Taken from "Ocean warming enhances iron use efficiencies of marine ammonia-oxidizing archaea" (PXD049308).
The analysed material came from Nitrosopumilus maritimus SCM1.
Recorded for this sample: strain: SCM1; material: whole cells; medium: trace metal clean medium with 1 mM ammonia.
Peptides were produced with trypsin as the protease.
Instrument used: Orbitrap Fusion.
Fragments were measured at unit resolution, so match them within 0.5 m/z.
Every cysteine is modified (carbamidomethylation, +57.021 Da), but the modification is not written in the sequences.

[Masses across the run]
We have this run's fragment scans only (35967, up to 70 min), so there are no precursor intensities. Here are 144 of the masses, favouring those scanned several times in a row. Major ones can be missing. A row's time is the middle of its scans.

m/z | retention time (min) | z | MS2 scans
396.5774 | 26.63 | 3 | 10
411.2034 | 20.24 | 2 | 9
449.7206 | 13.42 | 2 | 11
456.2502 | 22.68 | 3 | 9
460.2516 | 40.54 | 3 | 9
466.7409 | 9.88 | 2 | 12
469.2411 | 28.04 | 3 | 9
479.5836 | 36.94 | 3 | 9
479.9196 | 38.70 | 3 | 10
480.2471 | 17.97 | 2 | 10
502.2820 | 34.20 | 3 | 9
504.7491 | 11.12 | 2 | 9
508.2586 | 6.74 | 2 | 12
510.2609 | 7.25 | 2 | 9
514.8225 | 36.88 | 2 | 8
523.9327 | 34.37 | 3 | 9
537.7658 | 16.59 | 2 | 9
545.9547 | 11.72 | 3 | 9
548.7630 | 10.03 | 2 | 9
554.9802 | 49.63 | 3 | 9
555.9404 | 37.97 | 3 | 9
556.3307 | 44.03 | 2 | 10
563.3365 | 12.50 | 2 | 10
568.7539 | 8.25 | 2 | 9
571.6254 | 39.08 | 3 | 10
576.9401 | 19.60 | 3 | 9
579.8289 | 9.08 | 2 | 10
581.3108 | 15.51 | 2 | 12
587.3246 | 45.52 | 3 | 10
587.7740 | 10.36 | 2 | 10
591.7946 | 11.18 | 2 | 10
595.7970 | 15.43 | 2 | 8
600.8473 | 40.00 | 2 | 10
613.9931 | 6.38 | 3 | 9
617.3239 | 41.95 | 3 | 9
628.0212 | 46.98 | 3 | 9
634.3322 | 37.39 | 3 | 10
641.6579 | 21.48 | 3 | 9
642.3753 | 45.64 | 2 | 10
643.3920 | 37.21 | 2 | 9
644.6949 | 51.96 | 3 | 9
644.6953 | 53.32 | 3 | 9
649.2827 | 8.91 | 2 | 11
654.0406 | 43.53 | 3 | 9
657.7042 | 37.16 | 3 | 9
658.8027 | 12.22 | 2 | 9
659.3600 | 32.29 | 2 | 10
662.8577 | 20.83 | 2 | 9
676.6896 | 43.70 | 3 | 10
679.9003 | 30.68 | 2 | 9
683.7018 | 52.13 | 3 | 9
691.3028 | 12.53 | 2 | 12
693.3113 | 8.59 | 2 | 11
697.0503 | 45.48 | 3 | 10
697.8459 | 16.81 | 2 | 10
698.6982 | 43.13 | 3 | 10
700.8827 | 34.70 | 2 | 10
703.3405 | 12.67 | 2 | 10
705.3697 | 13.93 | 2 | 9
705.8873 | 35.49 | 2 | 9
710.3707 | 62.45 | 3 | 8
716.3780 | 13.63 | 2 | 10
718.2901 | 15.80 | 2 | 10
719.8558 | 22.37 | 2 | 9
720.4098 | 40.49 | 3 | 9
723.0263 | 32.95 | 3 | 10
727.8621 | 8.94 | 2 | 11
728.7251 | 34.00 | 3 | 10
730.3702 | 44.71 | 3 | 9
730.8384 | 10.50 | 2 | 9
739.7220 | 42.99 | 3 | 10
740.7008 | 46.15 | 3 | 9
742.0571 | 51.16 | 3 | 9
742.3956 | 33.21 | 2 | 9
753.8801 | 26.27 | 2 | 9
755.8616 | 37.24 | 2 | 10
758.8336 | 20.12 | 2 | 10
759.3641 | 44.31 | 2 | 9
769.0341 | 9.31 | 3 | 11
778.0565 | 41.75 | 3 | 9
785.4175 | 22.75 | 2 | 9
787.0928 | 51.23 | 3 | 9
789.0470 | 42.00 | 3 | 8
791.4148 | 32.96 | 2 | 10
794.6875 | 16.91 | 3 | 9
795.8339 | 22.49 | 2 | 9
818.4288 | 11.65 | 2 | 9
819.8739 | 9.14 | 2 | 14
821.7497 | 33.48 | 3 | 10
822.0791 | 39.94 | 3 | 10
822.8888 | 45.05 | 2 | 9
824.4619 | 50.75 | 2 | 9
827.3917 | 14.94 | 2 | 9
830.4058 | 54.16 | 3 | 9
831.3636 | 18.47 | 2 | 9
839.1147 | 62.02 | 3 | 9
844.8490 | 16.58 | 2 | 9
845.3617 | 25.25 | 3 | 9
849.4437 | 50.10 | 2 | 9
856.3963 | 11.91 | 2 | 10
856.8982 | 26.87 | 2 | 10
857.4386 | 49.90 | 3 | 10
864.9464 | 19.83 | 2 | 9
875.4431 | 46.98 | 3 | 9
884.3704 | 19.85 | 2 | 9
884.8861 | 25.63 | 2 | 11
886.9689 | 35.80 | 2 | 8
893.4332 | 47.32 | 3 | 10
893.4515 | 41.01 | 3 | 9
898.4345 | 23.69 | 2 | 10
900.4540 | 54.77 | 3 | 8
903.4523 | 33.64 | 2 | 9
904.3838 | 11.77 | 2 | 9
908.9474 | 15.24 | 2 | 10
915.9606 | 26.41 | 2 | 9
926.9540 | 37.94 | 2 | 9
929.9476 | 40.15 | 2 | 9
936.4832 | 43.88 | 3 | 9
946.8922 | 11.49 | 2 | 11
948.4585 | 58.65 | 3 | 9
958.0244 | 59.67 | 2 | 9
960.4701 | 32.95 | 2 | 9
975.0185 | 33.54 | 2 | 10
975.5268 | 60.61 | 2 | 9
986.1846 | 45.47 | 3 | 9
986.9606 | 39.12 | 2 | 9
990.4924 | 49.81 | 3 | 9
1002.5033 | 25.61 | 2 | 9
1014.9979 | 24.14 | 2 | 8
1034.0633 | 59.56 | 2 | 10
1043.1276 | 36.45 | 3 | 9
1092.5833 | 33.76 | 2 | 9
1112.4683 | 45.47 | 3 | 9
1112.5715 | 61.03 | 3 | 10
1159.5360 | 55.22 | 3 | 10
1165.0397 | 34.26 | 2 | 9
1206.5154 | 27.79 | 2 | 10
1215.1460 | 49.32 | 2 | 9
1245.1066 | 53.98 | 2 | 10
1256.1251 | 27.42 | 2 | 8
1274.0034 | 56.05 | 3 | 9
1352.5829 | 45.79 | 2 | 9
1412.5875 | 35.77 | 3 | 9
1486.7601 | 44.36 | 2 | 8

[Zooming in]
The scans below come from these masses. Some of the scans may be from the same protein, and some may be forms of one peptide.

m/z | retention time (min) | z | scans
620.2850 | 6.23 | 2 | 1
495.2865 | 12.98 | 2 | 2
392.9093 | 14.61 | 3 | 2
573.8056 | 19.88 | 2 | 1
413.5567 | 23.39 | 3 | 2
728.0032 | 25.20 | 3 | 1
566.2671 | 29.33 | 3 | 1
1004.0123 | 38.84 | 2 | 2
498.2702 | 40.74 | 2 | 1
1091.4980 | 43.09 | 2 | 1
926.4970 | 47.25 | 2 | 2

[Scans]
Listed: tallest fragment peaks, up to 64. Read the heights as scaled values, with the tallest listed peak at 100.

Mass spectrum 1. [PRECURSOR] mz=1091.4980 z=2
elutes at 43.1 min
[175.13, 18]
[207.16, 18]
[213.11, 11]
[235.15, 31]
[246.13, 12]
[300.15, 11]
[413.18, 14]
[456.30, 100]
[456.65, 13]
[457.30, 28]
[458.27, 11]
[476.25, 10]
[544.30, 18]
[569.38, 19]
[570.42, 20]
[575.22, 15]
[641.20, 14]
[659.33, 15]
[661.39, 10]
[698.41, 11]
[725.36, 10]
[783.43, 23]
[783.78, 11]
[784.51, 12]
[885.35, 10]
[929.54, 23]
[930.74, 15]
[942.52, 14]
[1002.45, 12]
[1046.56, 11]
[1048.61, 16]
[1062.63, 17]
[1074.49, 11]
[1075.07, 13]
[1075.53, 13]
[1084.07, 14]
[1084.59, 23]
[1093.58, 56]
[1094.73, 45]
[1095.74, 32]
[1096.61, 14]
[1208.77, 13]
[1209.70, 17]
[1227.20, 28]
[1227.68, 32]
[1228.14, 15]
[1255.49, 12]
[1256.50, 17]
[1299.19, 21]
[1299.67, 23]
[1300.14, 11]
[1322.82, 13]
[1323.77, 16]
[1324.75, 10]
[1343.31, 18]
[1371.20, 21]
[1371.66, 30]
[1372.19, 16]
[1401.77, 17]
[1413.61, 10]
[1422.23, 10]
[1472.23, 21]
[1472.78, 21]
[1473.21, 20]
Matches: {"IAGVCNEDGNVVGMMPHPER": "60%", "another sequence or form": "40%"}
From: Phosphoribosylformylglycinamidine synthase subunit PurQ (purQ, A9A5G4), if the peptide is right
Labelled peaks: 175.13 -> y1 | 1323.77 -> y12 | 1324.75 -> y12 13C

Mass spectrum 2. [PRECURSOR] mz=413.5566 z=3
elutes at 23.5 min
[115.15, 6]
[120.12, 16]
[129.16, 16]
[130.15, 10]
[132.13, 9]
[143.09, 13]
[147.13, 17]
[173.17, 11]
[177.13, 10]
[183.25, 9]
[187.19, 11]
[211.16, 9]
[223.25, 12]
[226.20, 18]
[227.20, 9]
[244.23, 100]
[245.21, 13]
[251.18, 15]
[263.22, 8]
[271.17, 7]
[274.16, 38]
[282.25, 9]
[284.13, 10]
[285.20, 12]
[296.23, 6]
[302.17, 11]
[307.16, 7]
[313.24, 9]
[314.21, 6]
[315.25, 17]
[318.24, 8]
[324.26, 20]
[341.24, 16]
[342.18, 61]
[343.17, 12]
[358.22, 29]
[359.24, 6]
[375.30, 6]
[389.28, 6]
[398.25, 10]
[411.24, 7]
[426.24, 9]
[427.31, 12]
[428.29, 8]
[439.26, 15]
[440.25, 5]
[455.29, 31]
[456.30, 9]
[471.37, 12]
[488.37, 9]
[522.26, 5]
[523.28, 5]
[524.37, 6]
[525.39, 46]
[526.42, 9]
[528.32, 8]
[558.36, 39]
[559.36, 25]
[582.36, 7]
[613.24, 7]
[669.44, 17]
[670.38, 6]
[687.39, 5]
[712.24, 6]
Matches: {"GFHLPESINPK": "99%"}
From: Transcriptional regulator, RpiR family (Nmar_0167, A9A1U2)
Labelled peaks: 147.13 -> y1 | 244.23 -> y2 | 358.22 -> y3 | 471.37 -> y4 | 558.36 -> y5 | 687.39 -> y6 | 342.18 -> b3 | 455.29 -> b4 | 129.16 -> y1-H2O | 226.20 -> y2-H2O | 582.36 -> y10-H2O++ | 177.13 -> a2 | 427.31 -> a4 | 341.24 -> b6++ or y3-NH3 | 120.12 -> imm. F | 359.24 -> y3 13C | 456.30 -> b4 13C

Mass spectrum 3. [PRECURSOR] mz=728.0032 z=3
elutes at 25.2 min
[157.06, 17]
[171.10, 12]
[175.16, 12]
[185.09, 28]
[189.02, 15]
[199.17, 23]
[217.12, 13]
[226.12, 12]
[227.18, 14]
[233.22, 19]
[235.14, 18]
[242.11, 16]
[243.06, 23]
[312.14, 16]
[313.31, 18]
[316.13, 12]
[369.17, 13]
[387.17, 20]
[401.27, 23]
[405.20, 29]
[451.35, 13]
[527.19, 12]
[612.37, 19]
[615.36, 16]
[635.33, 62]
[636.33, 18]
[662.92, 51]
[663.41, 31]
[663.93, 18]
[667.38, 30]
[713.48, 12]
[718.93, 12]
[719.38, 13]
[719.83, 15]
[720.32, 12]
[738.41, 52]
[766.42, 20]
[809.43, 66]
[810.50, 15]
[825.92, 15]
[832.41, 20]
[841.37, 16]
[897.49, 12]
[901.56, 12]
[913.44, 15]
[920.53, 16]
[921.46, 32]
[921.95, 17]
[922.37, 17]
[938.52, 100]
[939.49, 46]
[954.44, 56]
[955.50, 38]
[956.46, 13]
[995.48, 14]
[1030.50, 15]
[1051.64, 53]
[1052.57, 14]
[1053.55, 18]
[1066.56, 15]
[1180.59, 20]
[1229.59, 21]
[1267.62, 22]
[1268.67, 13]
Matches: {"IAGVCNEDGNVVGMMPHPER": "99%"}
From: Phosphoribosylformylglycinamidine synthase subunit PurQ (purQ, A9A5G4)
Labelled peaks: 175.16 -> y1 | 401.27 -> y3 | 635.33 -> y5 | 766.42 -> y6 | 897.49 -> y7 | 954.44 -> y8 | 1053.55 -> y9 | 719.83 -> y13++ | 921.46 -> y16++ | 185.09 -> b2 | 242.11 -> b3 | 1030.50 -> b10 | 832.41 -> y15-H2O++ | 1267.62 -> b13-H2O | 995.48 -> b19-H2O++ | 157.06 -> a2 or y1-H2O | 841.37 -> y15++ or b8-H2O | 636.33 -> y5 13C | 955.50 -> y8 13C | 1268.67 -> b13-H2O 13C

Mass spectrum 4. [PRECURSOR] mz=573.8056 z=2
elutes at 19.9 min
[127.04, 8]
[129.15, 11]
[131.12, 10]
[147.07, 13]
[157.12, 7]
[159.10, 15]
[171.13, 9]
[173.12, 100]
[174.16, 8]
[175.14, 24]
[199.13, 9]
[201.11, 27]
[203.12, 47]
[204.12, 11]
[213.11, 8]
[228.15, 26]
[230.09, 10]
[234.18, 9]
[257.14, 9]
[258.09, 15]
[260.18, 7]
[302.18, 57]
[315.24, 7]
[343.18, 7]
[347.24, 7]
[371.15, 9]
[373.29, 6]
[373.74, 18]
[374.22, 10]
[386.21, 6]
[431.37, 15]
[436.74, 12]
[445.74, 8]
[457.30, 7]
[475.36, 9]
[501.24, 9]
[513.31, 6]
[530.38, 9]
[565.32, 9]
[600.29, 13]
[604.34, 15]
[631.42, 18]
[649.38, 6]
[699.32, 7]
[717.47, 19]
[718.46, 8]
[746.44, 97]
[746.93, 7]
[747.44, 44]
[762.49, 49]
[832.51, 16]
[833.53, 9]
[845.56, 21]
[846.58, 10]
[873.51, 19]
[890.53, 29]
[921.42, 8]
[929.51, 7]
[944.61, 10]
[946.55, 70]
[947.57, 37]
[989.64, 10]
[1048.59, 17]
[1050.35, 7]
Matches: {"SINDLEQLSK": "99%"}
From: Transcriptional regulator, RpiR family (Nmar_0167, A9A1U2)
Labelled peaks: 147.07 -> y1 | 234.18 -> y2 | 347.24 -> y3 | 475.36 -> y4 | 604.34 -> y5 | 717.47 -> y6 | 832.51 -> y7 | 946.55 -> y8 | 530.38 -> y9++ | 201.11 -> b2 | 315.24 -> b3 | 129.15 -> y1-H2O | 457.30 -> y4-H2O | 699.32 -> y6-H2O | 929.51 -> y8-NH3 | 173.12 -> a2 | 718.46 -> y6 13C | 833.53 -> y7 13C | 947.57 -> y8 13C

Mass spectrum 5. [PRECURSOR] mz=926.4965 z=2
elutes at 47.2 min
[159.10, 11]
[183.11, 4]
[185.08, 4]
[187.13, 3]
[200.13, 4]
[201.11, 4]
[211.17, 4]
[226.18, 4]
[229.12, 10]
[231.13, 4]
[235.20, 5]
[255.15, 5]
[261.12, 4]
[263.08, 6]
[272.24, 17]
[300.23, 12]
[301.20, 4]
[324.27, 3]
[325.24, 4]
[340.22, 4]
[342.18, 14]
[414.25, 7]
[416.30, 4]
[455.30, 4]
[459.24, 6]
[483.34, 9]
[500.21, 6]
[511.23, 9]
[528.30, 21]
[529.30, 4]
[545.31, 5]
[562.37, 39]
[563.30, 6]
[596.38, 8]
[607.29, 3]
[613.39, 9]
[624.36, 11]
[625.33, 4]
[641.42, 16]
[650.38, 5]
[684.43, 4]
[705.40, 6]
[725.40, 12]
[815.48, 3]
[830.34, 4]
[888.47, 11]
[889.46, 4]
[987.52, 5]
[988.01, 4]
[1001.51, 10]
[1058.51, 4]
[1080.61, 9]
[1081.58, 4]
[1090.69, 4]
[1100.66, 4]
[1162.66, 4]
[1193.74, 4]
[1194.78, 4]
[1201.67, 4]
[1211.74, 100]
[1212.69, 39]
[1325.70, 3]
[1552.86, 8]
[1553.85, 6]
Matches: {"WINNIPIIYYPNGFK": "99%"}
From: Transcriptional regulator, RpiR family (Nmar_0167, A9A1U2)
Labelled peaks: 562.37 -> y5 | 725.40 -> y6 | 888.47 -> y7 | 1001.51 -> y8 | 1211.74 -> y10 | 1552.86 -> y13 | 300.23 -> b2 | 414.25 -> b3 | 528.30 -> b4 | 641.42 -> b5 | 545.31 -> y5-NH3 | 1193.74 -> y10-H2O | 511.23 -> b4-NH3 | 624.36 -> b5-NH3 | 272.24 -> a2 | 500.21 -> a4 | 613.39 -> a5 | 529.30 -> b4 13C | 563.30 -> y5 13C | 625.33 -> b5-NH3 13C | 889.46 -> y7 13C | 1212.69 -> y10 13C | 1553.85 -> y13 13C

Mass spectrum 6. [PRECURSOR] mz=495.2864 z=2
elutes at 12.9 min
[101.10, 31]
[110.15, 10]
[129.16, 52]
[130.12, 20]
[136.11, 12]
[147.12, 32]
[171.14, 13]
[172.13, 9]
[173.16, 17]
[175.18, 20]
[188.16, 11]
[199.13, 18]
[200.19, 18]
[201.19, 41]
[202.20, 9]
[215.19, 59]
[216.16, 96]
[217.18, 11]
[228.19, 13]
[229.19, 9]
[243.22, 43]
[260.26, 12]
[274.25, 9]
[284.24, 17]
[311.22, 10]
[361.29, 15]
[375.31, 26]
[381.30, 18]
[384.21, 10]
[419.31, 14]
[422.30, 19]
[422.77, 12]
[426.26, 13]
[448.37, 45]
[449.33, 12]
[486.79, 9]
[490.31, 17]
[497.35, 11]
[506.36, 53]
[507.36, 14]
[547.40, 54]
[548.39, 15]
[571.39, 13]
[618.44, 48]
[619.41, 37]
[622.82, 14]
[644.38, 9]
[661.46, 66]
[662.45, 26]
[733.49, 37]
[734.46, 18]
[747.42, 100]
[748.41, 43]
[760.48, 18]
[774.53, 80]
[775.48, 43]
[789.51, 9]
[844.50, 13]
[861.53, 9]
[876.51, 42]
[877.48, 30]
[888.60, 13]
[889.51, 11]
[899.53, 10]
Matches: {"TNLNVSTIK": "99%"}
From: Transcriptional regulator, RpiR family (Nmar_0167, A9A1U2)
Labelled peaks: 147.12 -> y1 | 260.26 -> y2 | 361.29 -> y3 | 448.37 -> y4 | 547.40 -> y5 | 274.25 -> y5++ | 661.46 -> y6 | 774.53 -> y7 | 888.60 -> y8 | 216.16 -> b2 | 129.16 -> y1-H2O | 644.38 -> y6-NH3 | 199.13 -> b2-NH3 | 311.22 -> b3-H2O | 426.26 -> b4-NH3 | 188.16 -> a2 | 449.33 -> y4 13C | 548.39 -> y5 13C | 662.45 -> y6 13C | 775.48 -> y7 13C

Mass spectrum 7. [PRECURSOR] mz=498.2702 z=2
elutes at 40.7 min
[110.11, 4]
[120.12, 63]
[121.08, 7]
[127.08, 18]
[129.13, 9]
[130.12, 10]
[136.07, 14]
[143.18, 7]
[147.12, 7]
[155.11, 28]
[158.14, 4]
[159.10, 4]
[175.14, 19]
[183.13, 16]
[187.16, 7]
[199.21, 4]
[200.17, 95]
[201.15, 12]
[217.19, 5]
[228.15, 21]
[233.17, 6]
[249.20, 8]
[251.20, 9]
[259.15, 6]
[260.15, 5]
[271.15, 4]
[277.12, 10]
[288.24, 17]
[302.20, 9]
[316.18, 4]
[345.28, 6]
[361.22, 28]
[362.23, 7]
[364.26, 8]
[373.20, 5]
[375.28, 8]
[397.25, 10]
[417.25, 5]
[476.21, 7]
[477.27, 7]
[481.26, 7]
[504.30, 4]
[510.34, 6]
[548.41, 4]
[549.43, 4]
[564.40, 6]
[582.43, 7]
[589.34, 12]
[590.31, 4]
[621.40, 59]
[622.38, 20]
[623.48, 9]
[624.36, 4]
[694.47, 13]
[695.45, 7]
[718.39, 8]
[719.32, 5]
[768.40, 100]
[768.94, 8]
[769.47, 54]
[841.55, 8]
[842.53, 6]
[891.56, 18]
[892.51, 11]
Matches: {"NLFGFEIR": "99%"}
From: Glyoxalase/bleomycin resistance protein/dioxygenase (Nmar_0389, A9A586)
Labelled peaks: 175.14 -> y1 | 288.24 -> y2 | 417.25 -> y3 | 564.40 -> y4 | 621.40 -> y5 | 768.40 -> y6 | 228.15 -> b2 | 375.28 -> b3 | 158.14 -> y1-NH3 | 271.15 -> y2-NH3 | 302.20 -> y5-H2O++ | 200.17 -> a2 | 120.12 -> imm. F | 622.38 -> y5 13C

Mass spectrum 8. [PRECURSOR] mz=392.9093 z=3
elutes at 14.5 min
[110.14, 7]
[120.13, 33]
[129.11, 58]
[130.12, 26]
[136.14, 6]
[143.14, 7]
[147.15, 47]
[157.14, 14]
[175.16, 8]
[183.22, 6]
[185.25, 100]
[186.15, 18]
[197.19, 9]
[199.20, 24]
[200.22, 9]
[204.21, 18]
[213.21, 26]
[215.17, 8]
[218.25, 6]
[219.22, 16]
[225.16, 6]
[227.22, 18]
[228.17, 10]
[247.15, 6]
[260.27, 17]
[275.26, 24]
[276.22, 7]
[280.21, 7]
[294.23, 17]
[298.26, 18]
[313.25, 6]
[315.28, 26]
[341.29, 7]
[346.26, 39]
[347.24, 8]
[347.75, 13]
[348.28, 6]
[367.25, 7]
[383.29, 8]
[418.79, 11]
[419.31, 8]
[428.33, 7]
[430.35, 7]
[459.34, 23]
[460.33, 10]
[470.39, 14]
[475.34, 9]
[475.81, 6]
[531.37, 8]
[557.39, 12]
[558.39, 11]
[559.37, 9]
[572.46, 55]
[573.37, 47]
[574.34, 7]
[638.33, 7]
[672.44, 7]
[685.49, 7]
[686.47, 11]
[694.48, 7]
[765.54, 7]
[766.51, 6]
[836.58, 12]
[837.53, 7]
Matches: {"AGVIAAHSPIIK": "99%"}
From: Phosphoribosylformylglycinamidine synthase subunit PurQ (purQ, A9A5G4)
Labelled peaks: 147.15 -> y1 | 260.27 -> y2 | 470.39 -> y4 | 557.39 -> y5 | 694.48 -> y6 | 347.75 -> y6++ | 765.54 -> y7 | 383.29 -> y7++ | 836.58 -> y8 | 418.79 -> y8++ | 475.34 -> y9++ | 129.11 -> b2 | 341.29 -> b4 | 459.34 -> b10++ | 313.25 -> a4 | 110.14 -> imm. H | 837.53 -> y8 13C

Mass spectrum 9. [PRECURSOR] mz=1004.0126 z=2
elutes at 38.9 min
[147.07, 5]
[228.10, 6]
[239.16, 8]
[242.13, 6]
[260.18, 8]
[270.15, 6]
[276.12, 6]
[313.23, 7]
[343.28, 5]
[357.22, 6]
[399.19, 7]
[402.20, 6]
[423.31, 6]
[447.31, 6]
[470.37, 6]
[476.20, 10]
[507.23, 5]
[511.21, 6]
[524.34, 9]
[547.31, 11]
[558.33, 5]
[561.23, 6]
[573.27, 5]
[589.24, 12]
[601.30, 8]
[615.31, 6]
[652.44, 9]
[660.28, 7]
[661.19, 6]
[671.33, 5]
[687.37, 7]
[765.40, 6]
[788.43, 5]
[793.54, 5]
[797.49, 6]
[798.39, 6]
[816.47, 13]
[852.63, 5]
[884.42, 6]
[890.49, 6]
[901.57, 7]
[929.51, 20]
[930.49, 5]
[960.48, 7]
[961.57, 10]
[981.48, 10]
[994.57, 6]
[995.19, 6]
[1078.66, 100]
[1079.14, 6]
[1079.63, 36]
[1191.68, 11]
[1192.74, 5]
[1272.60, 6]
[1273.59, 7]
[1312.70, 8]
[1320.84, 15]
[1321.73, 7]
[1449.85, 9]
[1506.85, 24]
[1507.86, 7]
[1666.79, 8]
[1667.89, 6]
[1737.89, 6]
Matches: {"LGVACGEEIPESIQTYIK": "99%"}
From: SAM-dependent methyltransferase (Nmar_0306, A9A418)
Labelled peaks: 147.07 -> y1 | 260.18 -> y2 | 423.31 -> y3 | 524.34 -> y4 | 652.44 -> y5 | 765.40 -> y6 | 852.63 -> y7 | 981.48 -> y8 | 1078.66 -> y9 | 1191.68 -> y10 | 1320.84 -> y11 | 1449.85 -> y12 | 1506.85 -> y13 | 1666.79 -> y14 | 1737.89 -> y15 | 270.15 -> b3 | 558.33 -> b6 | 687.37 -> b7 | 816.47 -> b8 | 929.51 -> b9 | 313.23 -> a4 | 788.43 -> a8 | 901.57 -> a9 | 995.19 -> parent-H2O++ | 930.49 -> b9 13C | 1192.74 -> y10 13C | 1321.73 -> y11 13C | 1507.86 -> y13 13C | 1667.89 -> y14 13C

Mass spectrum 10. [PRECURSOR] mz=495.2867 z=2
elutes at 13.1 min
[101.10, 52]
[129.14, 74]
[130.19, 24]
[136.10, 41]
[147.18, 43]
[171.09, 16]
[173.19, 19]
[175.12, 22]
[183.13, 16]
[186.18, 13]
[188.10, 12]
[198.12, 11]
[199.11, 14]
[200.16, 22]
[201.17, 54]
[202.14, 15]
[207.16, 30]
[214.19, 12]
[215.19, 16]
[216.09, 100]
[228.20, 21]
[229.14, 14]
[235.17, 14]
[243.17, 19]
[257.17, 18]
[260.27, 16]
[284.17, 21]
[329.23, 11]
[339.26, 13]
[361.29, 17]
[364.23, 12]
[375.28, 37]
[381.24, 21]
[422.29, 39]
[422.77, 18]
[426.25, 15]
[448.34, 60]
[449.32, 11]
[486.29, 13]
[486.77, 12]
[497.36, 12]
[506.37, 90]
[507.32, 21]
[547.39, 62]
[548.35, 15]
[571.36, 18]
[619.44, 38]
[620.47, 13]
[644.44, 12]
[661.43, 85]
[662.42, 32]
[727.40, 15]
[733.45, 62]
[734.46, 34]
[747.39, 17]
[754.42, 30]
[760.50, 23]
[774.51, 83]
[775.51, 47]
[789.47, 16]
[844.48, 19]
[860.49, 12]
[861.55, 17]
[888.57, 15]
Same precursor as scan 6 and at about the same time. Recurring here: that scan's y1, y2, y3, y4, y5, y6, y7 and y8.
Matches: {"TNLNVSTIK": "99%"}
From: Transcriptional regulator, RpiR family (Nmar_0167, A9A1U2)
Labelled peaks: 147.18 -> y1 | 260.27 -> y2 | 361.29 -> y3 | 448.34 -> y4 | 547.39 -> y5 | 661.43 -> y6 | 774.51 -> y7 | 888.57 -> y8 | 216.09 -> b2 | 329.23 -> b3 | 129.14 -> y1-H2O | 243.17 -> y2-NH3 | 644.44 -> y6-NH3 | 198.12 -> b2-H2O | 199.11 -> b2-NH3 | 426.25 -> b4-NH3 | 188.10 -> a2 | 486.29 -> parent-H2O++ | 449.32 -> y4 13C | 548.35 -> y5 13C | 662.42 -> y6 13C | 775.51 -> y7 13C

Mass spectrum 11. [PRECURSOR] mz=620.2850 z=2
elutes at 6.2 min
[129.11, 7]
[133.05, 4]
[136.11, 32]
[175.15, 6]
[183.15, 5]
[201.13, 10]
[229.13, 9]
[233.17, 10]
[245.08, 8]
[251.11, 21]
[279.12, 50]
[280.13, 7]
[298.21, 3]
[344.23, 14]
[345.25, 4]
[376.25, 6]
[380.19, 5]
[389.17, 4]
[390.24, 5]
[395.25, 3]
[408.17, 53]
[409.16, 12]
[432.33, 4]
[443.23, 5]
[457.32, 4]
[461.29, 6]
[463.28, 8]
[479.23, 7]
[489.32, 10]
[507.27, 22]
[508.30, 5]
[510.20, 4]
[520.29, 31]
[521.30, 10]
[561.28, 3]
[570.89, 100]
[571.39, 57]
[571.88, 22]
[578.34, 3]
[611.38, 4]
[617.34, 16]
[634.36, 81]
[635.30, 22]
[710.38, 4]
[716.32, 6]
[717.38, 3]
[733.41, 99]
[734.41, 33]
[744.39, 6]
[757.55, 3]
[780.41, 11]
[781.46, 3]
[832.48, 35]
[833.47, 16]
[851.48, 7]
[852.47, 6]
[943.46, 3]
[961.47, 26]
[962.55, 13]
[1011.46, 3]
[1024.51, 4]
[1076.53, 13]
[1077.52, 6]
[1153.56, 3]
Matches: {"YDEVVNGSSNR": "99%"}
From: Phosphoribosylformylglycinamidine synthase subunit PurQ (purQ, A9A5G4)
Labelled peaks: 175.15 -> y1 | 376.25 -> y3 | 463.28 -> y4 | 520.29 -> y5 | 634.36 -> y6 | 733.41 -> y7 | 832.48 -> y8 | 961.47 -> y9 | 1076.53 -> y10 | 279.12 -> b2 | 408.17 -> b3 | 507.27 -> b4 | 617.34 -> y6-NH3 | 716.32 -> y7-NH3 | 943.46 -> y9-H2O | 390.24 -> b3-H2O | 489.32 -> b4-H2O | 251.11 -> a2 | 380.19 -> a3 | 479.23 -> a4 | 578.34 -> a5 | 611.38 -> parent-H2O++ | 409.16 -> b3 13C | 508.30 -> b4 13C | 521.30 -> y5 13C | 635.30 -> y6 13C | 717.38 -> y7-NH3 13C | 734.41 -> y7 13C | 833.47 -> y8 13C | 962.55 -> y9 13C | 1077.52 -> y10 13C

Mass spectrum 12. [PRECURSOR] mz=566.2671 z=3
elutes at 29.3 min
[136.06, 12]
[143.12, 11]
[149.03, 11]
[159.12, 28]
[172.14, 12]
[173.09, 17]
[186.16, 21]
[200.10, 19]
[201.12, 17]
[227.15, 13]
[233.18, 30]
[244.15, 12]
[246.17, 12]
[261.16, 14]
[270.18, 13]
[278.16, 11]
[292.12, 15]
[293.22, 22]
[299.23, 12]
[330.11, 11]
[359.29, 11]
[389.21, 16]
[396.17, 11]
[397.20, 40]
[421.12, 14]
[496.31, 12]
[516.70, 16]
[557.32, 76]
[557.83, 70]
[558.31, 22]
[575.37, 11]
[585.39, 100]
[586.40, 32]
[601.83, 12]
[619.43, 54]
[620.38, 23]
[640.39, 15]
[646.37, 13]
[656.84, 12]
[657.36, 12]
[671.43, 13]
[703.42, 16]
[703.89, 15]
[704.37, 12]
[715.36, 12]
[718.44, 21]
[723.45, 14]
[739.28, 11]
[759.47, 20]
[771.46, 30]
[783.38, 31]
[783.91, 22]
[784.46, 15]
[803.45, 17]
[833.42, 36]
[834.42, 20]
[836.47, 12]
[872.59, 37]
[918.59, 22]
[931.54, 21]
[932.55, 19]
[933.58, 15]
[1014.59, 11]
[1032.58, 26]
Matches: {"MCEVYDKWPELAR": "99%"}
From: Transcriptional regulator, RpiR family (Nmar_0167, A9A1U2)
Labelled peaks: 246.17 -> y2 | 359.29 -> y3 | 585.39 -> y5 | 293.22 -> y5++ | 771.46 -> y6 | 1014.59 -> y8 | 703.42 -> y11++ | 783.38 -> y12++ | 292.12 -> b2 | 421.12 -> b3 | 136.06 -> imm. Y | 159.12 -> imm. W | 586.40 -> y5 13C

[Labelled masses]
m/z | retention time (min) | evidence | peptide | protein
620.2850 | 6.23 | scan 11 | YDEVVNGSSNR | purQ
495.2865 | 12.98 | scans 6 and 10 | TNLNVSTIK | Transcriptional regulator, RpiR family (A9A1U2)
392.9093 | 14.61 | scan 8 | AGVIAAHSPIIK | purQ
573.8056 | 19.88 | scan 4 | SINDLEQLSK | Transcriptional regulator, RpiR family (A9A1U2)
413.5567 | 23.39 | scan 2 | GFHLPESINPK | Transcriptional regulator, RpiR family (A9A1U2)
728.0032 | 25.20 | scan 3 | IAGVCNEDGNVVGMMPHPER | purQ
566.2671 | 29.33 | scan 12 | MCEVYDKWPELAR | Transcriptional regulator, RpiR family (A9A1U2)
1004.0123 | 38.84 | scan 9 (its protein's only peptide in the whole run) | LGVACGEEIPESIQTYIK | SAM-dependent methyltransferase (A9A418) (rests on one peptide)
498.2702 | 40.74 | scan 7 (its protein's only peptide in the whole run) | NLFGFEIR | Glyoxalase/bleomycin resistance protein/dioxygenase (A9A586) (rests on one peptide)
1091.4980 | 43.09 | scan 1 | IAGVCNEDGNVVGMMPHPER (uncertain) | purQ, if the peptide is right
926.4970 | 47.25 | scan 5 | WINNIPIIYYPNGFK | Transcriptional regulator, RpiR family (A9A1U2)

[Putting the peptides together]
- Scans 2, 4, 5, 6, 10 and 12: 5 peptides of Transcriptional regulator, RpiR family (Nmar_0167, A9A1U2). These scans cover residues 1-13, 53-72, 159-168 and 187-201 of its 323 residues.
- Scans 3, 8 and 11: 3 peptides of Phosphoribosylformylglycinamidine synthase subunit PurQ (purQ, A9A5G4). These scans cover residues 61-72 and 169-199 of its 228 residues. Scan 1 may belong here too.